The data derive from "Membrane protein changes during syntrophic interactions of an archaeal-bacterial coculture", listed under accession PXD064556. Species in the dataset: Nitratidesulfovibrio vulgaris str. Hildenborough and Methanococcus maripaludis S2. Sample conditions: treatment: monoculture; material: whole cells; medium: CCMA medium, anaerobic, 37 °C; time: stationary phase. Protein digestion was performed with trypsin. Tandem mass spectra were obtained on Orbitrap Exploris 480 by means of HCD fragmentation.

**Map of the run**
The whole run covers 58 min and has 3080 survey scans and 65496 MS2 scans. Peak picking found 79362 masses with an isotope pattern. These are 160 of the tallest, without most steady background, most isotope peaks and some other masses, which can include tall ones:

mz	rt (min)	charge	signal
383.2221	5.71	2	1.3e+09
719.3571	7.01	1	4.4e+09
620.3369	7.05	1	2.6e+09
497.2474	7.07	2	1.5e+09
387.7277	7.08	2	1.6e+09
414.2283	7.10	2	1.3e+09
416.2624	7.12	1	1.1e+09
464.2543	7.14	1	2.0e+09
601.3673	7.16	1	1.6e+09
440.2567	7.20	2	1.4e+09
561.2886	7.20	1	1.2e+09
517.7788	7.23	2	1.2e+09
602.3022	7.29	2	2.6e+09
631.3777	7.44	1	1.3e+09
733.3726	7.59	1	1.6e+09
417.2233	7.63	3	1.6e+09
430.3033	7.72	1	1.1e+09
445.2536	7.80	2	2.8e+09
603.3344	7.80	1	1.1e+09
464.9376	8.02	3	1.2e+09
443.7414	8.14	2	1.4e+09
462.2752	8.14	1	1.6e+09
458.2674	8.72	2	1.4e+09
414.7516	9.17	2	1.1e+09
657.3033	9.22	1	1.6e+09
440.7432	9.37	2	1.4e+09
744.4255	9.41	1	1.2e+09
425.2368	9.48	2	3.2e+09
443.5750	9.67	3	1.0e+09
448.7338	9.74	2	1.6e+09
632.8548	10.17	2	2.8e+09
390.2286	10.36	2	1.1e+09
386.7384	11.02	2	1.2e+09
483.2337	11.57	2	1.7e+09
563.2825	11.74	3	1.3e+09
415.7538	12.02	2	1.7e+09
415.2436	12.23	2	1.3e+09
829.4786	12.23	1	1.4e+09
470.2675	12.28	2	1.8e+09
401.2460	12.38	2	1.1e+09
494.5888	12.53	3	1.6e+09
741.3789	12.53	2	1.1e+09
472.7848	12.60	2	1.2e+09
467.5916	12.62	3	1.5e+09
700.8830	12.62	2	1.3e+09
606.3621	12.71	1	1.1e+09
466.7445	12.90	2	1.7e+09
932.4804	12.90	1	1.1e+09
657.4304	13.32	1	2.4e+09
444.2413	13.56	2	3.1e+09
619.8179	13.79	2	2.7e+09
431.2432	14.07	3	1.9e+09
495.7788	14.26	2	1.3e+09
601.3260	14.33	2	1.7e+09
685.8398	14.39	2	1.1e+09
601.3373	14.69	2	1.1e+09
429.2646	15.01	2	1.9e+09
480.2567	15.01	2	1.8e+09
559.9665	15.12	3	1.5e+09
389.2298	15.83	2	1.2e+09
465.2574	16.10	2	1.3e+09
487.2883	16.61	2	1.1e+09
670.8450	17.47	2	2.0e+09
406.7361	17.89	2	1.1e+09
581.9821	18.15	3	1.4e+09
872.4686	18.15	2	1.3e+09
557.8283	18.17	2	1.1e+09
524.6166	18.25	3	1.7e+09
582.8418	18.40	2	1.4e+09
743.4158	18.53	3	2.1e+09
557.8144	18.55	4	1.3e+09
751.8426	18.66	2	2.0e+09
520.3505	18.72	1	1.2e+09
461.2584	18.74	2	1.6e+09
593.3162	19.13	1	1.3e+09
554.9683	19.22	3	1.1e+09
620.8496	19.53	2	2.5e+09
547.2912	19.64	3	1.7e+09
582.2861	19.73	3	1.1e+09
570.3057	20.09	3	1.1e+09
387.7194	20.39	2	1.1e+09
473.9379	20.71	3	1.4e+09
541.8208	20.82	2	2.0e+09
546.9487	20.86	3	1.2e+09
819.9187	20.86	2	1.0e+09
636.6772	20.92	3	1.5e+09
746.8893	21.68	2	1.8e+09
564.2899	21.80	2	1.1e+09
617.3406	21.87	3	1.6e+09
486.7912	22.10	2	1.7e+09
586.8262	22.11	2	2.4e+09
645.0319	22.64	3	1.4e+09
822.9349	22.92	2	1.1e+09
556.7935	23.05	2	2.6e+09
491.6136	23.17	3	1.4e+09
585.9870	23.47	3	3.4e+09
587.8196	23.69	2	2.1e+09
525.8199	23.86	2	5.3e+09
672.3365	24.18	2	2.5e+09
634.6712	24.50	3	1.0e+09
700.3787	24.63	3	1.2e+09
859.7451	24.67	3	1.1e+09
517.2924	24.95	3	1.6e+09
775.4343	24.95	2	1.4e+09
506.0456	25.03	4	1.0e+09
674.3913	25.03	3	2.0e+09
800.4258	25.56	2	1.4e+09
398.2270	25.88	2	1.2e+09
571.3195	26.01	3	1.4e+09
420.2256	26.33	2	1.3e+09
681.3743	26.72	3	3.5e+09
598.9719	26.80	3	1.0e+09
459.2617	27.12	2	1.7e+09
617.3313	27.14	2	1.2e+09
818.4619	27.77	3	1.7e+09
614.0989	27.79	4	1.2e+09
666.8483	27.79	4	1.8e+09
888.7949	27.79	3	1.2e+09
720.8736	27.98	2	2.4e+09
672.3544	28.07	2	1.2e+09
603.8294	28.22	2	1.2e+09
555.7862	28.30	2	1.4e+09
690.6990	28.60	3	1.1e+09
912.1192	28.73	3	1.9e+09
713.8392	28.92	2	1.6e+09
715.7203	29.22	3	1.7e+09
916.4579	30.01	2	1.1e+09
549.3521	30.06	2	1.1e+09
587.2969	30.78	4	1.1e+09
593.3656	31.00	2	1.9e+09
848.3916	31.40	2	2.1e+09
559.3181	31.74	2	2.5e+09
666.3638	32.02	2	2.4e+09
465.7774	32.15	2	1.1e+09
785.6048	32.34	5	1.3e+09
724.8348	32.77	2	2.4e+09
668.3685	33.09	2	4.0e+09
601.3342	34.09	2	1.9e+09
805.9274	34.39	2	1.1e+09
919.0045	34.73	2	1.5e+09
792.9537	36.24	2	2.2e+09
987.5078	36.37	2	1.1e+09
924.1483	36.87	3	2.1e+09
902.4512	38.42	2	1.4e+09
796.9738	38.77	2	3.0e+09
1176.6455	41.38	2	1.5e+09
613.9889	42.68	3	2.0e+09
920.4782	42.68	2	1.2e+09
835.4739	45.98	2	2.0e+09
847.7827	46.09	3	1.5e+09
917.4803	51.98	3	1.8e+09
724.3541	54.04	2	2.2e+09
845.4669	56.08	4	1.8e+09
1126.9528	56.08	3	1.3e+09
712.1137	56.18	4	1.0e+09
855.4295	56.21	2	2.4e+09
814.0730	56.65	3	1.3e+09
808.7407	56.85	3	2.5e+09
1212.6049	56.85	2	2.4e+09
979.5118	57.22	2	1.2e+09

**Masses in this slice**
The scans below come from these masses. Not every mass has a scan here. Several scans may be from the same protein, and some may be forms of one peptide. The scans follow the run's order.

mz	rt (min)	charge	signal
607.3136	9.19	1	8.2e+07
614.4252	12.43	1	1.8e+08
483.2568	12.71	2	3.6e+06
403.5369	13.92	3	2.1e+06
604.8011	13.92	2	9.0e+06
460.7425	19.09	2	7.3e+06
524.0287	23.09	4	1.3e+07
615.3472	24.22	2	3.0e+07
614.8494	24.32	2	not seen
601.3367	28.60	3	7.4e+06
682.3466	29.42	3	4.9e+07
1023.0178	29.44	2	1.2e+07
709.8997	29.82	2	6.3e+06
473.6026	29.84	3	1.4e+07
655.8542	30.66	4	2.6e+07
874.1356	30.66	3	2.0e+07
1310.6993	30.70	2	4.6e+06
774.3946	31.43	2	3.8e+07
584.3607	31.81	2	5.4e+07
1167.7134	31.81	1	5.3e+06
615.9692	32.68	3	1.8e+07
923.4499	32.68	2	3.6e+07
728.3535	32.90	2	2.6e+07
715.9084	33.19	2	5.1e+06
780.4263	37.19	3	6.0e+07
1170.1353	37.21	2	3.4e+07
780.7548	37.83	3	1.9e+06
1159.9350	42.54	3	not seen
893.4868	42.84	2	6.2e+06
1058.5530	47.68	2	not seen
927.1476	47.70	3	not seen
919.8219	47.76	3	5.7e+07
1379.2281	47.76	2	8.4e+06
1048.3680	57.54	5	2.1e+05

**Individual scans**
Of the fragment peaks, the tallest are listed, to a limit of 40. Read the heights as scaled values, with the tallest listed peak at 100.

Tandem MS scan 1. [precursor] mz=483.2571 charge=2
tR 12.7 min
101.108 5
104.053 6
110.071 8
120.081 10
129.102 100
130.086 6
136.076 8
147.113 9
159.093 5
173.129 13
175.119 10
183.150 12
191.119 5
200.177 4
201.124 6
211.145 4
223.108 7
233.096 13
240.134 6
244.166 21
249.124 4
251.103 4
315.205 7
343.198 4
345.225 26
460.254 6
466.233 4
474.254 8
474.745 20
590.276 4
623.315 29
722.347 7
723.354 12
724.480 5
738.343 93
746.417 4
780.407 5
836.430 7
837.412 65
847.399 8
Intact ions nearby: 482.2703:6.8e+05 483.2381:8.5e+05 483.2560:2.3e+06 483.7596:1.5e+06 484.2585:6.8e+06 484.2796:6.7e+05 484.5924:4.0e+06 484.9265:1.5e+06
Annotated peaks: a1 (101.108); imm(Y) (136.076); y1 (175.119); a2 (200.177); b2-17 (211.145); a3 (315.205); b3 (343.198); y3 (345.225); y4 (460.254); precursor-18^2+ (474.254); precursor-17^2+ (474.745); y5 (623.315); y6 (738.343); y7 (837.412)
Likeliest peptide: KVDYDGLR
How sure: 99%
Source protein: 4-hydroxy-tetrahydrodipicolinate synthase (dapA, Q6LZP8)

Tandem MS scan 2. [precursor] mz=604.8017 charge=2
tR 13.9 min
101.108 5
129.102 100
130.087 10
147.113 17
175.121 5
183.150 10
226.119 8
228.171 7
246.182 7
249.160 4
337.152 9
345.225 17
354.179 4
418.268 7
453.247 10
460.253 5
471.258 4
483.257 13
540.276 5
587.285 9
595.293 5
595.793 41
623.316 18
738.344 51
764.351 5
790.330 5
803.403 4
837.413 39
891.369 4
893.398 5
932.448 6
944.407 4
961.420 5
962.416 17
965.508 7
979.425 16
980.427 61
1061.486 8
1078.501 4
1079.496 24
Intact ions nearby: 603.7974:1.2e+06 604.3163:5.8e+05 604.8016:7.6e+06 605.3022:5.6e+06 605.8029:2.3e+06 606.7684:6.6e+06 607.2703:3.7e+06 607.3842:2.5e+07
Compared with scan 1, the neutral mass is about 243.09 Da heavier. Recurring here: that scan's y1, y3, y4, y5, y6 and y7.
Annotated peaks: imm(K) (101.108); y1 (175.121); y3 (345.225); b3-18 (354.179); b4-18 (453.247); y4 (460.253); b4 (471.258); y8^2+ (483.257); y9^2+ (540.276); precursor-18^2+ (595.793); y5 (623.316); y6 (738.344); y7 (837.413); y8 (965.508)
Likeliest peptide: ENKVDYDGLR
How sure: 99%
Source protein: 4-hydroxy-tetrahydrodipicolinate synthase (dapA, Q6LZP8)

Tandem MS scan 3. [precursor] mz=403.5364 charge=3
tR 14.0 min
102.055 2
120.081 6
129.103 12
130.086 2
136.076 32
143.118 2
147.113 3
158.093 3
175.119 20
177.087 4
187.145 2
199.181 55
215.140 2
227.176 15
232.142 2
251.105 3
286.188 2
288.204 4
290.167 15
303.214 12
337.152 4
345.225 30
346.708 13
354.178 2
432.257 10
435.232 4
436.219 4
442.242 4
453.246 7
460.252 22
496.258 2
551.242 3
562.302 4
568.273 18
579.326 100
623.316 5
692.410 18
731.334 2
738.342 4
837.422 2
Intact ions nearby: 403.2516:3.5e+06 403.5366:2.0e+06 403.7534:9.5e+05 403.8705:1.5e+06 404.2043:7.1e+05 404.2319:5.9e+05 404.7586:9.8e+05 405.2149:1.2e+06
Same neutral mass as scan 2, at another charge and at about the same time. The peaks in common include scan 2's y1, y3, y4, y5 and y6.
Annotated peaks: a1 (102.055); imm(Y) (136.076); y1-17 (158.093); y1 (175.119); y2 (288.204); y3 (345.225); b3-18 (354.178); y4-18 (442.242); b4-18 (453.246); y4 (460.252); b5-18 (568.273); y5 (623.316); b6-18 (731.334); y6 (738.342)
Likeliest peptide: ENKVDYDGLR
How sure: 99%
Source protein: 4-hydroxy-tetrahydrodipicolinate synthase (dapA, Q6LZP8)

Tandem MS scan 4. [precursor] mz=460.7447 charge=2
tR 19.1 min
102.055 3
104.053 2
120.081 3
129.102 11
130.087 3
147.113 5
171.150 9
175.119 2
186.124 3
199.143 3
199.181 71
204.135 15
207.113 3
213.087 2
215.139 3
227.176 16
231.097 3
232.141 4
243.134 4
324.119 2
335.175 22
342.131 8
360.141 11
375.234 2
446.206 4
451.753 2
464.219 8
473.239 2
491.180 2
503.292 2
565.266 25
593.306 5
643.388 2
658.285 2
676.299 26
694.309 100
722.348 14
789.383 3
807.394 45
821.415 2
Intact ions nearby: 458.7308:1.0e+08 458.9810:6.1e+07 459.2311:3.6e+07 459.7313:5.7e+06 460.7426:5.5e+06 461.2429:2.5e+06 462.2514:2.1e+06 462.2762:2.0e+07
Annotated peaks: imm(E) (102.055); imm(F) (120.081); a2 (171.150); y1 (175.119); b2 (199.143); y2 (232.141); y5 (593.306); y6 (722.348); y7 (821.415)
Likeliest peptide: VVEFVDGR
How sure: 80%
Could also be: other, probability 20%
Source protein: 4-hydroxy-tetrahydrodipicolinate synthase (dapA, Q6LZP8), if the peptide is right

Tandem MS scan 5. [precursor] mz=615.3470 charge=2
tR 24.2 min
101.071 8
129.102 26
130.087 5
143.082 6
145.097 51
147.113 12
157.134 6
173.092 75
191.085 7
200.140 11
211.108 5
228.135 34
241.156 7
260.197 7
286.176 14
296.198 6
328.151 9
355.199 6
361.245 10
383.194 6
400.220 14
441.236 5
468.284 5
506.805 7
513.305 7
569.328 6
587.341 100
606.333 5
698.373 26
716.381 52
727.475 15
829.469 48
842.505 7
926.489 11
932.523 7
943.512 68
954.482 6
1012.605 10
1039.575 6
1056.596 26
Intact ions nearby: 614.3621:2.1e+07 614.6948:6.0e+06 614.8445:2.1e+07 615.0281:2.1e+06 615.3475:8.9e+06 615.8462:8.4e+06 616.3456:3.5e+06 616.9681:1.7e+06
Annotated peaks: y1-18 (129.102); y1-17 (130.087); a2 (145.097); y1 (147.113); b2 (173.092); int(LN-28) (200.140); int(LN) (228.135); y2 (260.197); b3 (286.176); int(PET) (328.151); y3 (361.245); b4-17 (383.194); b4 (400.220); int(PETI) (441.236); b5 (513.305); y5-18 (569.328); y5 (587.341); precursor-17^2+ (606.333); y6-18 (698.373); y6 (716.381); y7 (829.469); y8-17 (926.489); y8 (943.512); y9-17 (1039.575); y9 (1056.596)
Likeliest peptide: TALNIEPETIK selected as M+1
How sure: 99%
Source protein: 4-hydroxy-tetrahydrodipicolinate synthase (dapA, Q6LZP8)

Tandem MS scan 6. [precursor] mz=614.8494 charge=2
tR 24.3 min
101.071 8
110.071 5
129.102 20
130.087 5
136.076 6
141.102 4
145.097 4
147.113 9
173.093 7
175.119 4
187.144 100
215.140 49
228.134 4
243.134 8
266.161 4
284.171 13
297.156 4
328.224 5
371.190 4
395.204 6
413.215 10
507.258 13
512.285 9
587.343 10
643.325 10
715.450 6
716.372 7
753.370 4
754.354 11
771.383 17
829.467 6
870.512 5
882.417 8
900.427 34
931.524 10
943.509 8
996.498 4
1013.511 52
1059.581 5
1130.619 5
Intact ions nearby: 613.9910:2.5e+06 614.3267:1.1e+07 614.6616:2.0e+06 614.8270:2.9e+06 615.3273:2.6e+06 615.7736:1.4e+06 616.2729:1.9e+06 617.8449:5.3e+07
Annotated peaks: y1-18 (129.102); y1-17 (130.087); a2 (145.097); y1 (147.113); b2 (173.093); y5 (587.343); y7 (829.467); y8 (943.509)
Likeliest peptide: TALNIEPETIK
How sure: 90%
Source protein: 4-hydroxy-tetrahydrodipicolinate synthase (dapA, Q6LZP8)

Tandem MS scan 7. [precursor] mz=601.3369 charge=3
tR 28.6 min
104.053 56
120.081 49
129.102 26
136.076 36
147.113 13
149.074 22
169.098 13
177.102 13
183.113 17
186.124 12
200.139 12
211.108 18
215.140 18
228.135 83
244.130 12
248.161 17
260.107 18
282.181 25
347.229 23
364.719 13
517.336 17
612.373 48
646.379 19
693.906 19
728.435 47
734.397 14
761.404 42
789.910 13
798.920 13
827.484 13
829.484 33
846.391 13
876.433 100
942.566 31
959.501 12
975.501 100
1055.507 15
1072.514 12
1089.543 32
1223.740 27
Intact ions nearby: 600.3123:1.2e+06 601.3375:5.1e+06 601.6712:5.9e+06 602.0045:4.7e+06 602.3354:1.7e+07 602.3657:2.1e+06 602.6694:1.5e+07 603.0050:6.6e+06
Annotated peaks: imm(M) (104.053); y1-18 (129.102); imm(Y) (136.076); y1 (147.113); y2-17 (244.130); b2 (260.107); int(PAI) (282.181); y6^2+ (364.719); y11^2+ (612.373); y12^2+ (693.906); y6 (728.435); y7 (829.484); y8 (942.566); y11 (1223.740)
Likeliest peptide: MQGVYPAIITPLKENK
How sure: 90%
Source protein: 4-hydroxy-tetrahydrodipicolinate synthase (dapA, Q6LZP8)

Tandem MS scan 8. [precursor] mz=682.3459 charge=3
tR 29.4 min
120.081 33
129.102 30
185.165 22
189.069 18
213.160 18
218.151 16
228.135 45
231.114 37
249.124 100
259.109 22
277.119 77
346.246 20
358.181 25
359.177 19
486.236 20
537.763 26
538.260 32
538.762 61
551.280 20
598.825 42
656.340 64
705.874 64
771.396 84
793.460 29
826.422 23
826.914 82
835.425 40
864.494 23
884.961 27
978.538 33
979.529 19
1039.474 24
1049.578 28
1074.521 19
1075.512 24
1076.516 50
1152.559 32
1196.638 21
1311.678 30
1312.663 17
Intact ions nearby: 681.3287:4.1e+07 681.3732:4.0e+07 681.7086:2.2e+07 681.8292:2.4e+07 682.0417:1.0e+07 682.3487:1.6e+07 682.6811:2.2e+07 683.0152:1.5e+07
Annotated peaks: imm(F) (120.081); y1-18 (129.102); y2 (218.151); int(VQ) (228.135); a2 (249.124); b2-18 (259.109); b2 (277.119); y3 (346.246); b3-18 (358.181); int(VQM) (359.177); b4-18 (486.236); y11^2+ (598.825); y12^2+ (656.340); y13^2+ (705.874); y14^2+ (771.396); y7 (793.460); y15-18^2+ (826.422); y15-17^2+ (826.914); y15^2+ (835.425); y8 (864.494); y16^2+ (884.961); y9 (978.538); y10 (1049.578); y11 (1196.638); y12 (1311.678)
Likeliest peptide: EFVQMVDFANAGKFDKAK
How sure: 99%
Source protein: 4-hydroxy-tetrahydrodipicolinate synthase (dapA, Q6LZP8)

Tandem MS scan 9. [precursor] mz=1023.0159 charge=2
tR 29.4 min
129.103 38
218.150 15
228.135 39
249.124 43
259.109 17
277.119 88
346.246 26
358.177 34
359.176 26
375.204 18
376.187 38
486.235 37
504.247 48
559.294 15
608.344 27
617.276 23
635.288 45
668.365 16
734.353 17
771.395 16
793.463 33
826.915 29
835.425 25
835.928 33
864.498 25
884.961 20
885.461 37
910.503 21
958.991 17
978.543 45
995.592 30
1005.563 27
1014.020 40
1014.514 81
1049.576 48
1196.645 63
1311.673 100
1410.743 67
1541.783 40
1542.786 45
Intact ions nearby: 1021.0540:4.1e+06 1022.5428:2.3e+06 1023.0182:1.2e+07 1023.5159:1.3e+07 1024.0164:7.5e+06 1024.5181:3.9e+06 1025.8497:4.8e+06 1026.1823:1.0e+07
Same neutral mass as scan 8, in a different charge state and at about the same time. Shared peaks include scan 8's y8, y9, y10, y11, y12, y14^2+, y15^2+ and y16^2+.
Annotated peaks: y1-18 (129.103); y2 (218.150); int(VQ) (228.135); a2 (249.124); b2-18 (259.109); b2 (277.119); y3 (346.246); b3-18 (358.177); int(VQM) (359.176); int(FVQ) (375.204); b3 (376.187); b4-18 (486.235); b4 (504.247); y5 (608.344); b5-18 (617.276); b5 (635.288); b6 (734.353); y14^2+ (771.395); y7 (793.463); y15-17^2+ (826.915); y15^2+ (835.425); y15^2+ M+1 (835.928); y8 (864.498); y16^2+ (884.961); y16^2+ M+1 (885.461); y9 (978.543); y10 (1049.576); y11 (1196.645); y12 (1311.673); y13 (1410.743); y14 (1541.783); y14 M+1 (1542.786)
Likeliest peptide: EFVQMVDFANAGKFDKAK
How sure: 99%
Source protein: 4-hydroxy-tetrahydrodipicolinate synthase (dapA, Q6LZP8)

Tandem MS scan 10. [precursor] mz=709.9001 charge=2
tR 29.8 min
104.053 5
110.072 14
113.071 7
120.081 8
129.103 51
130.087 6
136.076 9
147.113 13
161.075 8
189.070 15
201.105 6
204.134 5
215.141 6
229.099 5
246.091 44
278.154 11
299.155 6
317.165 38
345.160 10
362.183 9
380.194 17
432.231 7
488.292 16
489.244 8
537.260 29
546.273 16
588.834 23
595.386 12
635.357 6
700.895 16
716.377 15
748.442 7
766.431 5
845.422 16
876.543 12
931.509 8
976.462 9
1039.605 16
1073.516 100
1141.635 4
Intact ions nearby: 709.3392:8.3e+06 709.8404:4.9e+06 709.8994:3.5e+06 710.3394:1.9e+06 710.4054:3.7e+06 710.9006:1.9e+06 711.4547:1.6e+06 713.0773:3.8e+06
Annotated peaks: imm(M) (104.053); imm(H) (110.072); imm(F) (120.081); y1-18 (129.103); y1-17 (130.087); imm(Y) (136.076); y1 (147.113); a2 (215.141); y2 (278.154); b3-18 (362.183); b3 (380.194); y4 (488.292); y9^2+ (588.834); y5 (635.357); precursor-18^2+ (700.895); y6 (748.442); b6-18 (766.431); y7 (876.543); b7 (931.509); y8 (1039.605); b9 (1141.635)
Likeliest peptide: EIHYKLFPLMK
How sure: 99%
Source protein: 4-hydroxy-tetrahydrodipicolinate synthase (dapA, Q6LZP8)

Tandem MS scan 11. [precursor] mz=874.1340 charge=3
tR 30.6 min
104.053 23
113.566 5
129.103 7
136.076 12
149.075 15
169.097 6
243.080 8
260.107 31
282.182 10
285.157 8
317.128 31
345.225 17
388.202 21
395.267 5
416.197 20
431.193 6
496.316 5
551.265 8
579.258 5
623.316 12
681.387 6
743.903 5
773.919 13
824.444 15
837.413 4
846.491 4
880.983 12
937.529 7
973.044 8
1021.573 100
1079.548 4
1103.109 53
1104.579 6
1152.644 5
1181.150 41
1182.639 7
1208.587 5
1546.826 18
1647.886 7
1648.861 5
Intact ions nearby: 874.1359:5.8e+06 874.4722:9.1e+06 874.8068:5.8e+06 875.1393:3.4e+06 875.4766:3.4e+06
Relative to scan 7, this peptide measures about 818.39 Da heavier. Shared peaks include scan 7's b2. Shifted by that mass, divided by the ion's charge: that scan's y6 to 1546.826 (y13 here), y6^2+ to 773.919 (y13^2+ here), y7 to 1647.886 (y14 here), y11^2+ to 1021.573 (y18^2+ here), y12^2+ to 1103.109 (y19^2+ here).
Annotated peaks: imm(M) (104.053); imm(Y) (136.076); int(PA) (169.097); b2-17 (243.080); b2 (260.107); int(PAI) (282.182); int(QGV) (285.157); b3 (317.128); y3 (345.225); a4 (388.202); int(PAII) (395.267); b4 (416.197); int(PAIIT) (496.316); a5 (551.265); b5 (579.258); y5 (623.316); y13^2+ (773.919); y14^2+ (824.444); y7 (837.413); y15^2+ (880.983); y16^2+ (937.529); y17^2+ (973.044); y18^2+ (1021.573); y9 (1079.548); y19^2+ (1103.109); y20^2+ (1152.644); y21^2+ (1181.150); y10 (1208.587); y13 (1546.826); y14 (1647.886)
Likeliest peptide: MQGVYPAIITPLKENKVDYDGLR
How sure: 99%
Source protein: 4-hydroxy-tetrahydrodipicolinate synthase (dapA, Q6LZP8)

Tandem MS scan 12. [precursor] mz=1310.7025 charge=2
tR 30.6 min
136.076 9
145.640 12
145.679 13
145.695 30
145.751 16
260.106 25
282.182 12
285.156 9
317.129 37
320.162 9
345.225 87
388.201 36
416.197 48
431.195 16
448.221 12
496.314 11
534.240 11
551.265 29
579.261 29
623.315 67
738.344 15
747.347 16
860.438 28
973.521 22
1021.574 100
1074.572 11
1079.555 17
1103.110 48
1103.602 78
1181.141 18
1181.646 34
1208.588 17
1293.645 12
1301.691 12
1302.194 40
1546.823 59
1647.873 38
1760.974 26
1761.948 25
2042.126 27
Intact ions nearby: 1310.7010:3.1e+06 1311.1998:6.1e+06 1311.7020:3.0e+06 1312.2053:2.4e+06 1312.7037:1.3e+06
The same neutral mass as scan 11, in a different charge state and at about the same time. The peaks in common include that scan's y5, y9, y10, y13, y14, y18^2+, y19^2+ and y21^2+.
Annotated peaks: imm(Y) (136.076); b2 (260.106); int(PAI) (282.182); int(QGV) (285.156); b3 (317.129); int(GVY) (320.162); y3 (345.225); a4 (388.201); b4 (416.197); int(QGVY) (448.221); int(PAIIT) (496.314); a5 (551.265); b5 (579.261); y5 (623.315); y6 (738.344); b7 (747.347); b8 (860.438); b9 (973.521); y18^2+ (1021.574); b10 (1074.572); y9 (1079.555); y19^2+ (1103.110); y19^2+ M+1 (1103.602); y21^2+ (1181.141); y21^2+ M+1 (1181.646); y10 (1208.588); precursor-18^2+ (1301.691); precursor-17^2+ (1302.194); y13 (1546.823); y14 (1647.873); y15 (1760.974); y18 (2042.126)
Likeliest peptide: MQGVYPAIITPLKENKVDYDGLR
How sure: 99%
Source protein: 4-hydroxy-tetrahydrodipicolinate synthase (dapA, Q6LZP8)

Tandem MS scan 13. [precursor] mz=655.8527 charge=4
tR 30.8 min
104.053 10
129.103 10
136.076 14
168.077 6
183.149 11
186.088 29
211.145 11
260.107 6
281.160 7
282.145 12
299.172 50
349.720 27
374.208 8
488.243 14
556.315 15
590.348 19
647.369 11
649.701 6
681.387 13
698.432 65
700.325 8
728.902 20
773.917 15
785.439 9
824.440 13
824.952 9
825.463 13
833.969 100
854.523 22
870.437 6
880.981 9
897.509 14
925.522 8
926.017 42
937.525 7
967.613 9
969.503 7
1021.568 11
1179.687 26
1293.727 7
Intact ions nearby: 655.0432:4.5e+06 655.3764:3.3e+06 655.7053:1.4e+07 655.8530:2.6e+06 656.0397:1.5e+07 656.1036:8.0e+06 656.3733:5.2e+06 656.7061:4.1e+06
Same neutral mass as scan 11, at another charge and at about the same time. Shared peaks include scan 11's b2, y13^2+, y14^2+, y15^2+, y16^2+ and y18^2+.
Annotated peaks: imm(M) (104.053); imm(Y) (136.076); b2 (260.107); y18^3+ (681.387); y13^2+ (773.917); y14^2+ (824.440); y15^2+ (880.981); y16^2+ (937.525); y18^2+ (1021.568)
Likeliest peptide: MQGVYPAIITPLKENKVDYDGLR
How sure: 90%
Source protein: 4-hydroxy-tetrahydrodipicolinate synthase (dapA, Q6LZP8)
Another precursor seems to contribute: QGIPLYNPDIGVPLGQRK/3 at m/z 655.70, with b2 (186.088); b3 (299.172); y6 (698.432); y8 (854.523); y9 (967.613); y11 (1179.687); y12 (1293.727)

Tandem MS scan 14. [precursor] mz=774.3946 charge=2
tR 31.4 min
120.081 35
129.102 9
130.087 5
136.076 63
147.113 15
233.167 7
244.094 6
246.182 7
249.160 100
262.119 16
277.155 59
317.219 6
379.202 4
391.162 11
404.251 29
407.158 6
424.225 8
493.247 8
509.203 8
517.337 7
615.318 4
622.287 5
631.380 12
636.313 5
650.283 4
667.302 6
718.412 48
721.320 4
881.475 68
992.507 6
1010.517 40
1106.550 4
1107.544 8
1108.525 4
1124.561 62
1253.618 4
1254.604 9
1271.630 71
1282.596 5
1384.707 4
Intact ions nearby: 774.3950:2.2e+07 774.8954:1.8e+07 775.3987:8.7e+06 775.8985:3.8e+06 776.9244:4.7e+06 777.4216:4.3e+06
Annotated peaks: imm(F) (120.081); y1-18 (129.102); y1-17 (130.087); imm(Y) (136.076); y1 (147.113); int(NE) (244.094); y2 (246.182); a2 (249.160); int(FN) (262.119); b2 (277.155); y3 (317.219); int(FNE) (391.162); y4 (404.251); int(NEY) (407.158); b3 (424.225); y5 (517.337); y6 (631.380); y11^2+ (636.313); b5-17 (650.283); y7 (718.412); y8 (881.475); y9-18 (992.507); y9 (1010.517); y10-18 (1106.550); y10-17 (1107.544); y10 (1124.561); y11-18 (1253.618); y11-17 (1254.604); y11 (1271.630); y12 (1384.707)
Likeliest peptide: YLFNEYSNISAVK
How sure: 99%
Source protein: 4-hydroxy-tetrahydrodipicolinate synthase (dapA, Q6LZP8)

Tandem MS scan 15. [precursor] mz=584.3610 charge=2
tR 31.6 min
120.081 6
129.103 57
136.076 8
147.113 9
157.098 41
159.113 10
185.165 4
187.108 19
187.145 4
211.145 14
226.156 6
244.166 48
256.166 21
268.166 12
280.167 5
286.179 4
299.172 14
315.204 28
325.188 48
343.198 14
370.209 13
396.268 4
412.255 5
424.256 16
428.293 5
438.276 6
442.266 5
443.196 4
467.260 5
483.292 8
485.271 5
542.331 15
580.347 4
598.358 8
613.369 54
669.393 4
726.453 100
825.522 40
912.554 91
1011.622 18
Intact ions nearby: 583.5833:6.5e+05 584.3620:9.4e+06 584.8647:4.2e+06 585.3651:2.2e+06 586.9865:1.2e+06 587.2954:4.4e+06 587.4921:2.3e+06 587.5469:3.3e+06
Annotated peaks: a2 (129.103); y1 (147.113); b2 (157.098); int(VS-28) (159.113); int(VS) (187.108); y2-18 (226.156); y2 (244.166); b3 (256.166); int(VVS-18) (268.166); int(VVS) (286.179); int(IAN) (299.172); y3 (315.204); b4-18 (325.188); b4 (343.198); int(ANIA) (370.209); int(IANI) (412.255); b5-18 (424.256); y4 (428.293); b5 (442.266); y5 (542.331); y6 (613.369); y7 (726.453); y8 (825.522); y9 (912.554); y10 (1011.622)
Likeliest peptide: GVVSVIANIAPK
How sure: 99%
Source protein: 4-hydroxy-tetrahydrodipicolinate synthase (dapA, Q6LZP8)

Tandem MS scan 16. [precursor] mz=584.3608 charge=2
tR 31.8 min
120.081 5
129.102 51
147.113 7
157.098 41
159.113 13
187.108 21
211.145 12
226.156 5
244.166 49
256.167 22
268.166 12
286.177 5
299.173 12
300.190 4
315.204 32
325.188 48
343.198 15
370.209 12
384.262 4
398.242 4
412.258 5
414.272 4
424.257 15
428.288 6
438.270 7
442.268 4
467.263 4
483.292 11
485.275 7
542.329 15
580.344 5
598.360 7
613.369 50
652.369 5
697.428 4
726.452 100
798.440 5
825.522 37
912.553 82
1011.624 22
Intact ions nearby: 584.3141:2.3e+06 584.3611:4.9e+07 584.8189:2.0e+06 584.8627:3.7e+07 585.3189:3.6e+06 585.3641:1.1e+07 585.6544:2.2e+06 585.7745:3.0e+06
Same precursor as scan 15 and at about the same time. Recurring here: scan 15's y3, y4, y5, y6, y7, y8, y9 and y10.
Annotated peaks: a2 (129.102); y1 (147.113); b2 (157.098); int(VS-28) (159.113); int(VS) (187.108); y2-18 (226.156); y2 (244.166); b3 (256.167); int(VVS-18) (268.166); int(VVS) (286.177); int(IAN) (299.173); int(SVI) (300.190); y3 (315.204); b4-18 (325.188); b4 (343.198); int(ANIA) (370.209); int(VIAN) (398.242); int(IANI) (412.258); a5 (414.272); b5-18 (424.257); y4 (428.288); b5 (442.268); y5 (542.329); y6 (613.369); y7 (726.452); y8 (825.522); y9 (912.553); y10 (1011.624)
Likeliest peptide: GVVSVIANIAPK
How sure: 99%
Source protein: 4-hydroxy-tetrahydrodipicolinate synthase (dapA, Q6LZP8)

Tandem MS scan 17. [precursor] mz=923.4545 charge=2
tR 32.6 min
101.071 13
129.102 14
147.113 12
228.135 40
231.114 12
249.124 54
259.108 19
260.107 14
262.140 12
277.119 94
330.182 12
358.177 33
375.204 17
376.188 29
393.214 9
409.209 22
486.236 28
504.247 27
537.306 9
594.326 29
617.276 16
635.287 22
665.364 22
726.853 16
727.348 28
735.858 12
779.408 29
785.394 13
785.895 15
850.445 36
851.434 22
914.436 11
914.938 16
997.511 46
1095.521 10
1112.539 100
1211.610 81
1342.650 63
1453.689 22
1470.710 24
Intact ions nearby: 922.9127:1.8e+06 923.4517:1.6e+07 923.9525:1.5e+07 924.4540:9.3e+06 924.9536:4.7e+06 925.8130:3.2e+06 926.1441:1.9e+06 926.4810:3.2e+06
Relative to scan 8, this peptide measures about 199.12 Da lighter. Recurring here: that scan's b2. Shifted by that mass: that scan's y7 to 594.326 (y5 here), y8 to 665.364 (y6 here), y9 to 779.408 (y7 here), y10 to 850.445 (y8 here), y11 to 997.511 (y9 here).
Annotated peaks: imm(Q) (101.071); y1-18 (129.102); y1 (147.113); int(VQ) (228.135); a2 (249.124); b2-18 (259.108); int(QM) (260.107); y2 (262.140); b2 (277.119); b3-18 (358.177); int(FVQ) (375.204); b3 (376.188); y3 (409.209); b4-18 (486.236); b4 (504.247); y4 (537.306); y5 (594.326); b5-18 (617.276); b5 (635.287); y6 (665.364); y13-18^2+ (726.853); y13-17^2+ (727.348); y13^2+ (735.858); y7 (779.408); y14^2+ (785.394); y14^2+ M+1 (785.895); y8 (850.445); precursor-18^2+ (914.436); precursor-17^2+ (914.938); y9 (997.511); y10-17 (1095.521); y10 (1112.539); y11 (1211.610); y12 (1342.650); y13-17 (1453.689); y13 (1470.710)
Likeliest peptide: EFVQMVDFANAGKFDK
How sure: 99%
Source protein: 4-hydroxy-tetrahydrodipicolinate synthase (dapA, Q6LZP8)

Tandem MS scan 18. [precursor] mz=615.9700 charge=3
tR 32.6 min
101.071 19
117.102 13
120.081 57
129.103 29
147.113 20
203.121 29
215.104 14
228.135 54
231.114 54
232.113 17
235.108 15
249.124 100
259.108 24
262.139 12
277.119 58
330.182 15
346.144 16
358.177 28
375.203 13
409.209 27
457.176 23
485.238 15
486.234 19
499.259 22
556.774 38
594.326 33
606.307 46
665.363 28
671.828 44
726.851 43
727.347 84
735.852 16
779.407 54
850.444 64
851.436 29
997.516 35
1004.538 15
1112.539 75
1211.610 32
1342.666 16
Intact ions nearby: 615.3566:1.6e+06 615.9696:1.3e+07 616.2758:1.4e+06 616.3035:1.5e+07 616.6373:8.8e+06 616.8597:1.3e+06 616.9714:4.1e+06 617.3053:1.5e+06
Same neutral mass as scan 17, at another charge and at about the same time. Recurring here: scan 17's y5, y6, y7, y8, y9, y10, y11 and y13^2+.
Annotated peaks: imm(Q) (101.071); imm(F) (120.081); y1-18 (129.103); y1 (147.113); int(VD) (215.104); int(VQ) (228.135); a2 (249.124); b2-18 (259.108); y2 (262.139); b2 (277.119); int(MVD) (346.144); b3-18 (358.177); int(FVQ) (375.203); y3 (409.209); b4-18 (486.234); y9^2+ (499.259); y10^2+ (556.774); y5 (594.326); y11^2+ (606.307); y6 (665.363); y12^2+ (671.828); y13-18^2+ (726.851); y13-17^2+ (727.347); y13^2+ (735.852); y7 (779.407); y8 (850.444); y9 (997.516); y10 (1112.539); y11 (1211.610)
Likeliest peptide: EFVQMVDFANAGKFDK
How sure: 99%
Source protein: 4-hydroxy-tetrahydrodipicolinate synthase (dapA, Q6LZP8)

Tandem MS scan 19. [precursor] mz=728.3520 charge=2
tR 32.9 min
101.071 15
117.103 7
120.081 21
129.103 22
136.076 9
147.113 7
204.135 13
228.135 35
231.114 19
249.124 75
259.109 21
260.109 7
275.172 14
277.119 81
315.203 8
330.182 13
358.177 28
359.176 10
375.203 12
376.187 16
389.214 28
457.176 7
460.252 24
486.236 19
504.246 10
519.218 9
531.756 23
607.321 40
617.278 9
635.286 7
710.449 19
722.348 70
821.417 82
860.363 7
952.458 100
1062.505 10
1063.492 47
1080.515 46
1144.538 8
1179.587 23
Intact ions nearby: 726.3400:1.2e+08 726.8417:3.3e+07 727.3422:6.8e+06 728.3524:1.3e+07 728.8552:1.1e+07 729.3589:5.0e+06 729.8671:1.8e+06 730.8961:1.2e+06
Against scan 18, this peptide measures about 390.20 Da lighter. The peaks in common include that scan's b2 and y1. Shifted by that mass: scan 18's y6 to 275.172 (y3 here), y7 to 389.214 (y4 here), y8 to 460.252 (y5 here), y9 to 607.321 (y6 here), y10 to 722.348 (y7 here).
Annotated peaks: imm(Q) (101.071); imm(F) (120.081); y1-18 (129.103); y1 (147.113); y2 (204.135); int(VQ) (228.135); a2 (249.124); b2-18 (259.109); int(QM) (260.109); y3 (275.172); b2 (277.119); b3-18 (358.177); int(VQM) (359.176); int(FVQ) (375.203); b3 (376.187); y4 (389.214); y5 (460.252); b4-18 (486.236); b4 (504.246); y10-18^2+ (531.756); y6 (607.321); b5-18 (617.278); b5 (635.286); y7 (722.348); y8 (821.417); y9 (952.458); y10-18 (1062.505); y10-17 (1063.492); y10 (1080.515); y11 (1179.587)
Likeliest peptide: EFVQMVDFANAGK
How sure: 99%
Source protein: 4-hydroxy-tetrahydrodipicolinate synthase (dapA, Q6LZP8)

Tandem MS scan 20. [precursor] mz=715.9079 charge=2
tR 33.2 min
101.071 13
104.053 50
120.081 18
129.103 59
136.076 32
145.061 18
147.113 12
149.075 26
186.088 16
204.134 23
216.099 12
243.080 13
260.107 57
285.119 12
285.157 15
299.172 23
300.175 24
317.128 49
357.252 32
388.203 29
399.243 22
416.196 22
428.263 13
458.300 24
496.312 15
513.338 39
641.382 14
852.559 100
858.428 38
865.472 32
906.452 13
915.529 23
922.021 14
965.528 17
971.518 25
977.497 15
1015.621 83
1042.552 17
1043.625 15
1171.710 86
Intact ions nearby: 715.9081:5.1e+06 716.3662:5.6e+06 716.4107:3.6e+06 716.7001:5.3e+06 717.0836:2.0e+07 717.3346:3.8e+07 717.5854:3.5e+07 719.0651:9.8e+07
Compared with scan 7, the neutral mass is about 371.19 Da lighter. Shared peaks include scan 7's b2 and y1. Shifted by that mass: that scan's y6 to 357.252 (y3 here), y7 to 458.300 (y4 here), y11 to 852.559 (y8 here).
Annotated peaks: imm(Q) (101.071); imm(M) (104.053); y1-18 (129.103); imm(Y) (136.076); y1 (147.113); int(QG) (186.088); b2-17 (243.080); b2 (260.107); int(QGV) (285.157); b3 (317.128); y3 (357.252); a4 (388.203); b4 (416.196); y4 (458.300); int(PAIIT) (496.312); y12-18^2+ (641.382); y8 (852.559); y9 (1015.621); y11 (1171.710)
Likeliest peptide: MQGVYPAIITPLK
How sure: 99%
Source protein: 4-hydroxy-tetrahydrodipicolinate synthase (dapA, Q6LZP8)
Another precursor seems to contribute: IANAHGFFIAQADM[Oxidation]MPLVGK/3 at m/z 716.36, with y2 (204.134); b3 (299.172); y5 (513.338); b8 (858.428); b9 (971.518); b10 (1042.552)

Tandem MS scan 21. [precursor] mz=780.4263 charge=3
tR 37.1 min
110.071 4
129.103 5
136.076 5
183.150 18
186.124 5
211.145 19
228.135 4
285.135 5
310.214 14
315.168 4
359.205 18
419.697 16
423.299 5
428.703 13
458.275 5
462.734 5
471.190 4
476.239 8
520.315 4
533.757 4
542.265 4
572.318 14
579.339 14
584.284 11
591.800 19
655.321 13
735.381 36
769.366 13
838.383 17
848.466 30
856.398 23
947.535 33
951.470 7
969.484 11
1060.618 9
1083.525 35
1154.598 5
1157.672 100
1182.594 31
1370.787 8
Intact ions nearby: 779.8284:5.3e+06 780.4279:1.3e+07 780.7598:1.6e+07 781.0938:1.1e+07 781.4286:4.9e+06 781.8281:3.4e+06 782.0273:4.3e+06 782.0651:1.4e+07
Annotated peaks: imm(H) (110.071); imm(Y) (136.076); int(PI-28) (183.150); int(PI) (211.145); int(IN) (228.135); b2 (285.135); int(VPI) (310.214); int(NSI) (315.168); y3 (359.205); b8-18^2+ (419.697); int(PIVL) (423.299); b8^2+ (428.703); y4 (458.275); b9-18^2+ (476.239); b10-17^2+ (533.757); b10^2+ (542.265); y5 (572.318); y10^2+ (579.339); b5 (584.284); b11^2+ (591.800); b6 (655.321); y6 (735.381); b7 (769.366); b8-18 (838.383); y7 (848.466); b8 (856.398); y8 (947.535); b9-18 (951.470); b9 (969.484); y9 (1060.618); b10 (1083.525); a11 (1154.598); y10 (1157.672); b11 (1182.594); y12 (1370.787)
Likeliest peptide: HFGEIANSINVPIVLYNVPSR
How sure: 99%
Source protein: 4-hydroxy-tetrahydrodipicolinate synthase (dapA, Q6LZP8)

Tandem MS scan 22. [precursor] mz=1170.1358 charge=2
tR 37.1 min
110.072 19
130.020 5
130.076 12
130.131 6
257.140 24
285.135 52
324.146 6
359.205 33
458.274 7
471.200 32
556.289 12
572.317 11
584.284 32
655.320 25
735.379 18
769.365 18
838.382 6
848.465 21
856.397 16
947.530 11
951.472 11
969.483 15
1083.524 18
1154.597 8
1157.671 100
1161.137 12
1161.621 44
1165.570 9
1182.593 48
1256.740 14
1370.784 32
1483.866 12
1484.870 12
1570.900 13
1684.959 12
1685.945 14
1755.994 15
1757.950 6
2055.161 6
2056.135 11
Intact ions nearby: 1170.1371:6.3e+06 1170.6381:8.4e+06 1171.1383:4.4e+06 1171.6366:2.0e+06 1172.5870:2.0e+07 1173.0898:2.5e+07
Same neutral mass as scan 21, in a different charge state and at about the same time. Recurring here: scan 21's y3, y4, y5, y6, y7, y8, y10 and y12.
Annotated peaks: imm(H) (110.072); a2 (257.140); b2 (285.135); b3-18 (324.146); y3 (359.205); y4 (458.274); b4 (471.200); a5 (556.289); y5 (572.317); b5 (584.284); b6 (655.320); y6 (735.379); b7 (769.365); b8-18 (838.382); y7 (848.465); b8 (856.397); y8 (947.530); b9-18 (951.472); b9 (969.483); b10 (1083.524); a11 (1154.597); y10 (1157.671); precursor-18^2+ (1161.137); precursor-17^2+ (1161.621); b11-17 (1165.570); b11 (1182.593); y11 (1256.740); y12 (1370.784); y13 (1483.866); y13 M+1 (1484.870); y14 (1570.900); y16 (1755.994)
Likeliest peptide: HFGEIANSINVPIVLYNVPSR
How sure: 99%
Source protein: 4-hydroxy-tetrahydrodipicolinate synthase (dapA, Q6LZP8)

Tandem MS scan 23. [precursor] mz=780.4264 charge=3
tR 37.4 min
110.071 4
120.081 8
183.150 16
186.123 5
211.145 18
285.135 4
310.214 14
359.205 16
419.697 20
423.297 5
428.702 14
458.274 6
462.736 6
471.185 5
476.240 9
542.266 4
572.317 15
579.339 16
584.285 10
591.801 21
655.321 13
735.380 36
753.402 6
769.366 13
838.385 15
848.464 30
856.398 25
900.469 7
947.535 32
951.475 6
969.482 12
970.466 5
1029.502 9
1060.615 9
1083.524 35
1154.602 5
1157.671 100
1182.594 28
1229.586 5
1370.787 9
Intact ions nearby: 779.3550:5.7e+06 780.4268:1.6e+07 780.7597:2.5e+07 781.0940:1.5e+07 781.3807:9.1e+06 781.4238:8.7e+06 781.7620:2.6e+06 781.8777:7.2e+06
The same precursor as scan 21 and at about the same time. Recurring here: scan 21's y5, y6, y7, y8, y9, y10, y10^2+ and y12.
Annotated peaks: imm(H) (110.071); imm(F) (120.081); int(PI-28) (183.150); int(PI) (211.145); b2 (285.135); int(VPI) (310.214); y3 (359.205); b8-18^2+ (419.697); int(PIVL) (423.297); b8^2+ (428.702); y4 (458.274); b9-18^2+ (476.240); b10^2+ (542.266); y5 (572.317); y10^2+ (579.339); b5 (584.285); b11^2+ (591.801); b6 (655.321); y6 (735.380); b7 (769.366); b8-18 (838.385); y7 (848.464); b8 (856.398); y8 (947.535); b9-18 (951.475); b9 (969.482); y9 (1060.615); b10 (1083.524); a11 (1154.602); y10 (1157.671); b11 (1182.594); y12 (1370.787)
Likeliest peptide: HFGEIANSINVPIVLYNVPSR
How sure: 99%
Source protein: 4-hydroxy-tetrahydrodipicolinate synthase (dapA, Q6LZP8)

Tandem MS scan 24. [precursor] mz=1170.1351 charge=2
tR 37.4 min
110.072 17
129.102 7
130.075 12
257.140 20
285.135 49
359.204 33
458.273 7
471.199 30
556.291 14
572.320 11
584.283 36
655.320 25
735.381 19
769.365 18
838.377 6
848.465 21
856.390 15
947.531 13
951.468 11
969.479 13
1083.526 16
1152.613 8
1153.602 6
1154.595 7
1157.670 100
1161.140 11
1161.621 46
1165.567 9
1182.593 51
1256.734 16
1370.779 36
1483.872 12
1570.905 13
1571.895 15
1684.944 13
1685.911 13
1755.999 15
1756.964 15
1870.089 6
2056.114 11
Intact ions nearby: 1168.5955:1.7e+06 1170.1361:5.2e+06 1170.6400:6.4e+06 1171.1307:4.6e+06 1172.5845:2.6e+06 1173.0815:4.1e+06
The same precursor as scan 22 and at about the same time. The peaks in common include that scan's y6, y7, y8, y10, y11, y12, y13 and y14.
Annotated peaks: imm(H) (110.072); a2 (257.140); b2 (285.135); y3 (359.204); y4 (458.273); b4 (471.199); a5 (556.291); y5 (572.320); b5 (584.283); b6 (655.320); y6 (735.381); b7 (769.365); b8-18 (838.377); y7 (848.465); b8 (856.390); y8 (947.531); b9-18 (951.468); b9 (969.479); b10 (1083.526); a11 (1154.595); y10 (1157.670); precursor-17^2+ (1161.621); b11-17 (1165.567); b11 (1182.593); y11 (1256.734); y12 (1370.779); y13 (1483.872); y14 (1570.905); y15 (1684.944)
Likeliest peptide: HFGEIANSINVPIVLYNVPSR
How sure: 99%
Source protein: 4-hydroxy-tetrahydrodipicolinate synthase (dapA, Q6LZP8)

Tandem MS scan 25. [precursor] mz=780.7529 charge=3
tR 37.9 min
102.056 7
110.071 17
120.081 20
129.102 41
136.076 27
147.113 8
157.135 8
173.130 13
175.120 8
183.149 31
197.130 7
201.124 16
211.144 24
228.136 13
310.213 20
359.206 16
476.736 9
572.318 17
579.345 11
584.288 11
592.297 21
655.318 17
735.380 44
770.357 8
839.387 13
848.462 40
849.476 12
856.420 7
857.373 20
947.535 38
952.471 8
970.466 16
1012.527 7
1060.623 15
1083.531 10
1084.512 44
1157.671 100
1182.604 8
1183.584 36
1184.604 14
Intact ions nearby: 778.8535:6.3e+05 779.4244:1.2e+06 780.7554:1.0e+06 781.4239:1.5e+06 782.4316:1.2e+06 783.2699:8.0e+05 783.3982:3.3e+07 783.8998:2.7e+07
Compared with scan 23, the neutral mass is about 0.98 Da heavier. The peaks in common include scan 23's y3, y5, y6, y7, y8, y9, y10 and y10^2+. Shifted by that mass: that scan's b7 to 770.357, b8 to 857.373, b9 to 970.466, b10 to 1084.512, b11 to 1183.584.
Annotated peaks: imm(E) (102.056); imm(H) (110.071); imm(F) (120.081); imm(Y) (136.076); int(SI-28) (173.130); y1 (175.120); int(PI-28) (183.149); int(VP) (197.130); int(SI) (201.124); int(PI) (211.144); int(IN) (228.136); int(VPI) (310.213); y3 (359.206); b9-18^2+ (476.736); y5 (572.318); y10^2+ (579.345); b5 (584.288); b11^2+ (592.297); b6 (655.318); y6 (735.380); b7 (770.357); b8-18 (839.387); y7 (848.462); b8 (857.373); y8 (947.535); b9-18 (952.471); b9 (970.466); y9 (1060.623); b10 (1084.512); y10 (1157.671); b11 (1183.584)
Likeliest peptide: HFGEIAN[Deamidated]SINVPIVLYNVPSR
How sure: 98%
Source protein: 4-hydroxy-tetrahydrodipicolinate synthase (dapA, Q6LZP8)

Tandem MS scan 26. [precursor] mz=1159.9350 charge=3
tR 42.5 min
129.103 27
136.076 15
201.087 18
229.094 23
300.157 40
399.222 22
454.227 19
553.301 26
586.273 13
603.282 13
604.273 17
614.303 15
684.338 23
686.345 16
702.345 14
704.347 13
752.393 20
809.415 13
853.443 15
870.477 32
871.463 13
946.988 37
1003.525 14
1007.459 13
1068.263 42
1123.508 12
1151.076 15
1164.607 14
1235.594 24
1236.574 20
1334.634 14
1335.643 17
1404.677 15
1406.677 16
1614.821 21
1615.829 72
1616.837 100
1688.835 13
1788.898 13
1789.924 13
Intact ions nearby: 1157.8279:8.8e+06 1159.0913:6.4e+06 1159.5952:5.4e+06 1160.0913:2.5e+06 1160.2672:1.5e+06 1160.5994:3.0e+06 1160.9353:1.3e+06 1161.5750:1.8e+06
Annotated peaks: y1-18 (129.103); b2 (229.094); b5 (604.273); y6 (752.393); y7 (853.443); y18^2+ (946.988); y19^2+ (1003.525); y31-17^2+ (1616.837)
Likeliest peptide: NNIDFLIENGVSGVIPVGTTGESPTLTPLEHEK
How sure: 60%
Could also be: other, probability 40%
Source protein: 4-hydroxy-tetrahydrodipicolinate synthase (dapA, Q6LZP8), if the peptide is right
Another precursor seems to contribute: EAVVMTAPIAVLDSEASLDAADK/2 at m/z 1158.59, with b2 (201.087); b3 (300.157); b4 (399.222); b7 (702.345); y14 (1404.677); y16 (1614.821)

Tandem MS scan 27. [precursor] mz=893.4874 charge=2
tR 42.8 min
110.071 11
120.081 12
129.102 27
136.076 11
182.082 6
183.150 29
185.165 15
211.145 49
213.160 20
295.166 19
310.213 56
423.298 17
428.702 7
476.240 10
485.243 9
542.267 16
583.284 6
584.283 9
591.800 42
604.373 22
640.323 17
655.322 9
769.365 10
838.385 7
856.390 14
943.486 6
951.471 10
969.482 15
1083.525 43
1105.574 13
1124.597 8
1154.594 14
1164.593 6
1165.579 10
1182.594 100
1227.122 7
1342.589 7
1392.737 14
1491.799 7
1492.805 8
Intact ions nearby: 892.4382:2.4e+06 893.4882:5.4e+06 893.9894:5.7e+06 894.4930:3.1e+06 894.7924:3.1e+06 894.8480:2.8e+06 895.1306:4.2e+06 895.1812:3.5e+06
Compared with scan 24, the neutral mass is about 553.30 Da lighter. The peaks in common include scan 24's b5, b6, b7, b8, b9, b10 and b11. Shifted by that mass: that scan's y6 to 182.082 (y1 here), y7 to 295.166 (y2 here), y10 to 604.373 (y5 here).
Annotated peaks: imm(H) (110.071); imm(F) (120.081); imm(Y) (136.076); y1 (182.082); int(PI-28) (183.150); int(IV-28) (185.165); int(PI) (211.145); int(IV) (213.160); y2 (295.166); int(VPI) (310.213); int(PIVL) (423.298); b8^2+ (428.702); b9-18^2+ (476.240); b9^2+ (485.243); b10^2+ (542.267); b11-17^2+ (583.284); b5 (584.283); b11^2+ (591.800); y5 (604.373); b12^2+ (640.323); b6 (655.322); b7 (769.365); b8-18 (838.385); b8 (856.390); b9-18 (951.471); b9 (969.482); b10 (1083.525); a11 (1154.594); b11-18 (1164.593); b11 (1182.594); b13 (1392.737); b14 (1491.799); b14 M+1 (1492.805)
Likeliest peptide: HFGEIANSINVPIVLY
How sure: 99%
Source protein: 4-hydroxy-tetrahydrodipicolinate synthase (dapA, Q6LZP8)

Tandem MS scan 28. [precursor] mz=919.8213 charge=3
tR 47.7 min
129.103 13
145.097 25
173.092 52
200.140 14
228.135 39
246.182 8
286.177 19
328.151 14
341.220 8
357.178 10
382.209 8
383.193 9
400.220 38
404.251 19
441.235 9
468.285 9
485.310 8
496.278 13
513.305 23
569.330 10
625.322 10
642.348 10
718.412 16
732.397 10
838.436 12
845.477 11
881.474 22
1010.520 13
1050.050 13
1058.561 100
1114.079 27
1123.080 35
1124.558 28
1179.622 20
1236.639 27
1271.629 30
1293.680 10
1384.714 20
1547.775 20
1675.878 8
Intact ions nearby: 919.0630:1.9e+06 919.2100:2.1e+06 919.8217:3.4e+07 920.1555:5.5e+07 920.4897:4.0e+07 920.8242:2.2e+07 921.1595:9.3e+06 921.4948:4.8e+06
Compared with scan 14, this peptide measures about 1209.67 Da heavier. Shared peaks include scan 14's y2, y4, y7, y8, y9, y10, y11 and y12.
Annotated peaks: y1-18 (129.103); a2 (145.097); b2 (173.092); int(LN-28) (200.140); int(LN) (228.135); y2 (246.182); b3 (286.177); int(PET) (328.151); int(LNI) (341.220); int(NIE) (357.178); b4-18 (382.209); b4-17 (383.193); b4 (400.220); y4 (404.251); int(PETI) (441.235); a5 (485.310); b5-17 (496.278); b5 (513.305); int(PETIK) (569.330); b6-17 (625.322); b6 (642.348); y7 (718.412); int(PETIKY) (732.397); y14^2+ (838.436); y8 (881.474); y9 (1010.520); y18-17^2+ (1050.050); y18^2+ (1058.561); y19-18^2+ (1114.079); y19^2+ (1123.080); y10 (1124.558); y20^2+ (1179.622); y21^2+ (1236.639); y11 (1271.629); y12 (1384.714); y13 (1547.775); y14 (1675.878)
Likeliest peptide: TALNIEPETIKYLFNEYSNISAVK
How sure: 99%
Source protein: 4-hydroxy-tetrahydrodipicolinate synthase (dapA, Q6LZP8)

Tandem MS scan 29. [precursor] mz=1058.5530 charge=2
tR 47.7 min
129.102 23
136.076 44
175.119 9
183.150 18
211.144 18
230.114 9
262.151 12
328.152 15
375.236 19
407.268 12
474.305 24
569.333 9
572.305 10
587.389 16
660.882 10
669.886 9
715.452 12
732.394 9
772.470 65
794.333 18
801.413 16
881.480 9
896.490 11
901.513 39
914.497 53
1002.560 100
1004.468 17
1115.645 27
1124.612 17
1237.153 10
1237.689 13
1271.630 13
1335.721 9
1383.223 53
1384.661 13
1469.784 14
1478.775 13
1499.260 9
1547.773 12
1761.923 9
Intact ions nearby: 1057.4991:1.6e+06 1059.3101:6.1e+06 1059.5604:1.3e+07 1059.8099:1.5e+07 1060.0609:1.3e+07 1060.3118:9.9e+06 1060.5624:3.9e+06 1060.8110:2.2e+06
Relative to scan 28, the neutral mass is about 641.35 Da lighter. Recurring here: that scan's y8, y11 and y13.
Annotated peaks: y1-18 (129.102); imm(Y) (136.076); b3 (328.152); b5 (569.333); b6 (732.394); y8 (881.480); y11 (1271.630); y13 (1547.773)
Likeliest peptide: PETIKYLFNEYSNISAVK
How sure: 85%
Could also be: other, probability 15%
Source protein: 4-hydroxy-tetrahydrodipicolinate synthase (dapA, Q6LZP8)

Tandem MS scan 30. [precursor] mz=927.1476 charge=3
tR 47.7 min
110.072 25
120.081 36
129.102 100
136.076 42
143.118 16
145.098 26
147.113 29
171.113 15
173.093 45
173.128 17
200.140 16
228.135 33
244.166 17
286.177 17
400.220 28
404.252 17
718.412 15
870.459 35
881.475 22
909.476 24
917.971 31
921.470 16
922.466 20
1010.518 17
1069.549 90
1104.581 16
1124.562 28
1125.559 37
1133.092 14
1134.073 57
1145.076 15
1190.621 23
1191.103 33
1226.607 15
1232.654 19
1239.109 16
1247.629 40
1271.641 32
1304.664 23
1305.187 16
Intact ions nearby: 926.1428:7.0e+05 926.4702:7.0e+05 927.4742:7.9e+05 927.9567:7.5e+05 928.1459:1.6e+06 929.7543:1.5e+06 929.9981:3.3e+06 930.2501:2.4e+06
Against scan 28, the neutral mass is about 21.98 Da heavier. Shared peaks include scan 28's b3, b4, y4, y7, y8, y9, y10 and y11. Shifted by that mass, divided by the ion's charge: scan 28's y19^2+ to 1134.073, y20^2+ to 1190.621, y21^2+ to 1247.629.
Annotated peaks: imm(F) (120.081); y1-18 (129.102); imm(Y) (136.076); int(AV-28) (143.118); a2 (145.098); y1 (147.113); int(AV) (171.113); b2 (173.093); int(LN-28) (200.140); int(LN) (228.135); b3 (286.177); b4 (400.220); y4 (404.252); y7 (718.412); y8 (881.475); precursor-17^3+ (921.470); y9 (1010.518); y10 (1124.562); y19-17^2+ (1125.559); y19^2+ (1134.073); y20^2+ (1190.621); b11 (1232.654); y21-17^2+ (1239.109); y21^2+ (1247.629); y11 (1271.641)
Likeliest peptide: TALNIEPETIKYLFNEYSNISAVK with a sodium ion in place of a proton (+21.982 Da) (unlocalised)
How sure: 90%
Source protein: 4-hydroxy-tetrahydrodipicolinate synthase (dapA, Q6LZP8)

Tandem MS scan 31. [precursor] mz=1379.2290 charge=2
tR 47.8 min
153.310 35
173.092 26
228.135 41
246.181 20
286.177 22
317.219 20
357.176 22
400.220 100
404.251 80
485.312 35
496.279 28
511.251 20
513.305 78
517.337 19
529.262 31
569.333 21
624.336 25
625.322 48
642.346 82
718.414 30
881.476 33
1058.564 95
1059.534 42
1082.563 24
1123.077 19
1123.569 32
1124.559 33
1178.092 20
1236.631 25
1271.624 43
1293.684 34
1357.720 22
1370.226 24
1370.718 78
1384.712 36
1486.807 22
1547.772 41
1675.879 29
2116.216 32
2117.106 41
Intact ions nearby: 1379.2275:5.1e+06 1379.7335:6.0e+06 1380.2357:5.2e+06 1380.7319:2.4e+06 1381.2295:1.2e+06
The same neutral mass as scan 28, in a different charge state and at about the same time. Shared peaks include that scan's y10, y11, y12, y13, y14, y18^2+, y19^2+ and y21^2+.
Annotated peaks: b2 (173.092); int(LN) (228.135); y2 (246.181); b3 (286.177); y3 (317.219); int(NIE) (357.176); b4 (400.220); y4 (404.251); a5 (485.312); b5-17 (496.279); b5 (513.305); y5 (517.337); int(PETIK) (569.333); b6-18 (624.336); b6-17 (625.322); b6 (642.346); y7 (718.414); y8 (881.476); y18^2+ (1058.564); b10 (1082.563); y19^2+ (1123.077); y19^2+ M+1 (1123.569); y10 (1124.559); y21^2+ (1236.631); y11 (1271.624); precursor-18^2+ (1370.226); precursor-17^2+ (1370.718); y12 (1384.712); b13 (1486.807); y13 (1547.772); y14 (1675.879)
Likeliest peptide: TALNIEPETIKYLFNEYSNISAVK
How sure: 99%
Source protein: 4-hydroxy-tetrahydrodipicolinate synthase (dapA, Q6LZP8)

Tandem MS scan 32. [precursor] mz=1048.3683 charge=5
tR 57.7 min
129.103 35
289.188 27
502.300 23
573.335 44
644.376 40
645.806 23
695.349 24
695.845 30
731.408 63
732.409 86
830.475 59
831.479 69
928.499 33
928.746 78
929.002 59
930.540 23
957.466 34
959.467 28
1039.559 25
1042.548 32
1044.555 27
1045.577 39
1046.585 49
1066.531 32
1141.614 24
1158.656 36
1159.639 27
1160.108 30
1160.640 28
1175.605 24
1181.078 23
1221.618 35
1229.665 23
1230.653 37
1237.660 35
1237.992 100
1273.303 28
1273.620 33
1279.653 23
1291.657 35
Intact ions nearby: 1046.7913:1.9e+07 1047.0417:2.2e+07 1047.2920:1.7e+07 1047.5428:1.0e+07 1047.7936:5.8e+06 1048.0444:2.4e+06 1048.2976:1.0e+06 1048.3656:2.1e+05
Annotated peaks: nothing assigned
Likeliest peptide: unassigned

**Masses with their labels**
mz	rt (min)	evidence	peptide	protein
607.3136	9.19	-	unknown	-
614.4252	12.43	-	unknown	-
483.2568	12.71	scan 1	KVDYDGLR	dapA
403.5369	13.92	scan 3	ENKVDYDGLR	dapA
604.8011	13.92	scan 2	ENKVDYDGLR	dapA
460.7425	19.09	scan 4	VVEFVDGR (uncertain)	dapA, if the peptide is right
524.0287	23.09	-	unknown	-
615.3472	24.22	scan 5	TALNIEPETIK selected as M+1	dapA
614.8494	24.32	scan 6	TALNIEPETIK	dapA
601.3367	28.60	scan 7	MQGVYPAIITPLKENK	dapA
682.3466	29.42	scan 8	EFVQMVDFANAGKFDKAK	dapA
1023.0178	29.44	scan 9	EFVQMVDFANAGKFDKAK	dapA
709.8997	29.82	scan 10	EIHYKLFPLMK	dapA
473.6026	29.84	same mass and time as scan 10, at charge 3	EIHYKLFPLMK	dapA
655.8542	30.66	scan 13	MQGVYPAIITPLKENKVDYDGLR	dapA
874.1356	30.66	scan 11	MQGVYPAIITPLKENKVDYDGLR	dapA
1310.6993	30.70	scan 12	MQGVYPAIITPLKENKVDYDGLR	dapA
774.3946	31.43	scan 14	YLFNEYSNISAVK	dapA
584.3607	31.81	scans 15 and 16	GVVSVIANIAPK	dapA
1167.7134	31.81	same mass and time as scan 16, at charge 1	GVVSVIANIAPK	dapA
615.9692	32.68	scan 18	EFVQMVDFANAGKFDK	dapA
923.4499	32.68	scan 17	EFVQMVDFANAGKFDK	dapA
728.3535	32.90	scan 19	EFVQMVDFANAGK	dapA
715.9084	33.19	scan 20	MQGVYPAIITPLK	dapA
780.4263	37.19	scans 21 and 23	HFGEIANSINVPIVLYNVPSR	dapA
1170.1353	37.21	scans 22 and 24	HFGEIANSINVPIVLYNVPSR	dapA
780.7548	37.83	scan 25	HFGEIAN[Deamidated]SINVPIVLYNVPSR	dapA
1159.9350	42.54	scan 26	NNIDFLIENGVSGVIPVGTTGESPTLTPLEHEK (uncertain)	dapA, if the peptide is right
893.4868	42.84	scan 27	HFGEIANSINVPIVLY	dapA
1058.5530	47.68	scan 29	PETIKYLFNEYSNISAVK	dapA
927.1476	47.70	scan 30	TALNIEPETIKYLFNEYSNISAVK with a sodium ion in place of a proton (+21.982 Da); the site is not settled	dapA
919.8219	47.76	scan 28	TALNIEPETIKYLFNEYSNISAVK	dapA
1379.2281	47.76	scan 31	TALNIEPETIKYLFNEYSNISAVK	dapA
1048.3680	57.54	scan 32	unknown	-

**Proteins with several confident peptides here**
- Scans 1, 2, 3, 5, 6, 7, 8, 9, 10, 11, 12, 13, 14, 15, 16, 17, 18, 19, 20, 21, 22, 23, 24, 25, 27, 28, 29, 30 and 31: 16 peptides of 4-hydroxy-tetrahydrodipicolinate synthase (dapA, Q6LZP8). These scans cover residues 1-23, 116-160 and 198-238 of its 289 residues. Scans 4 and 26 may belong here too.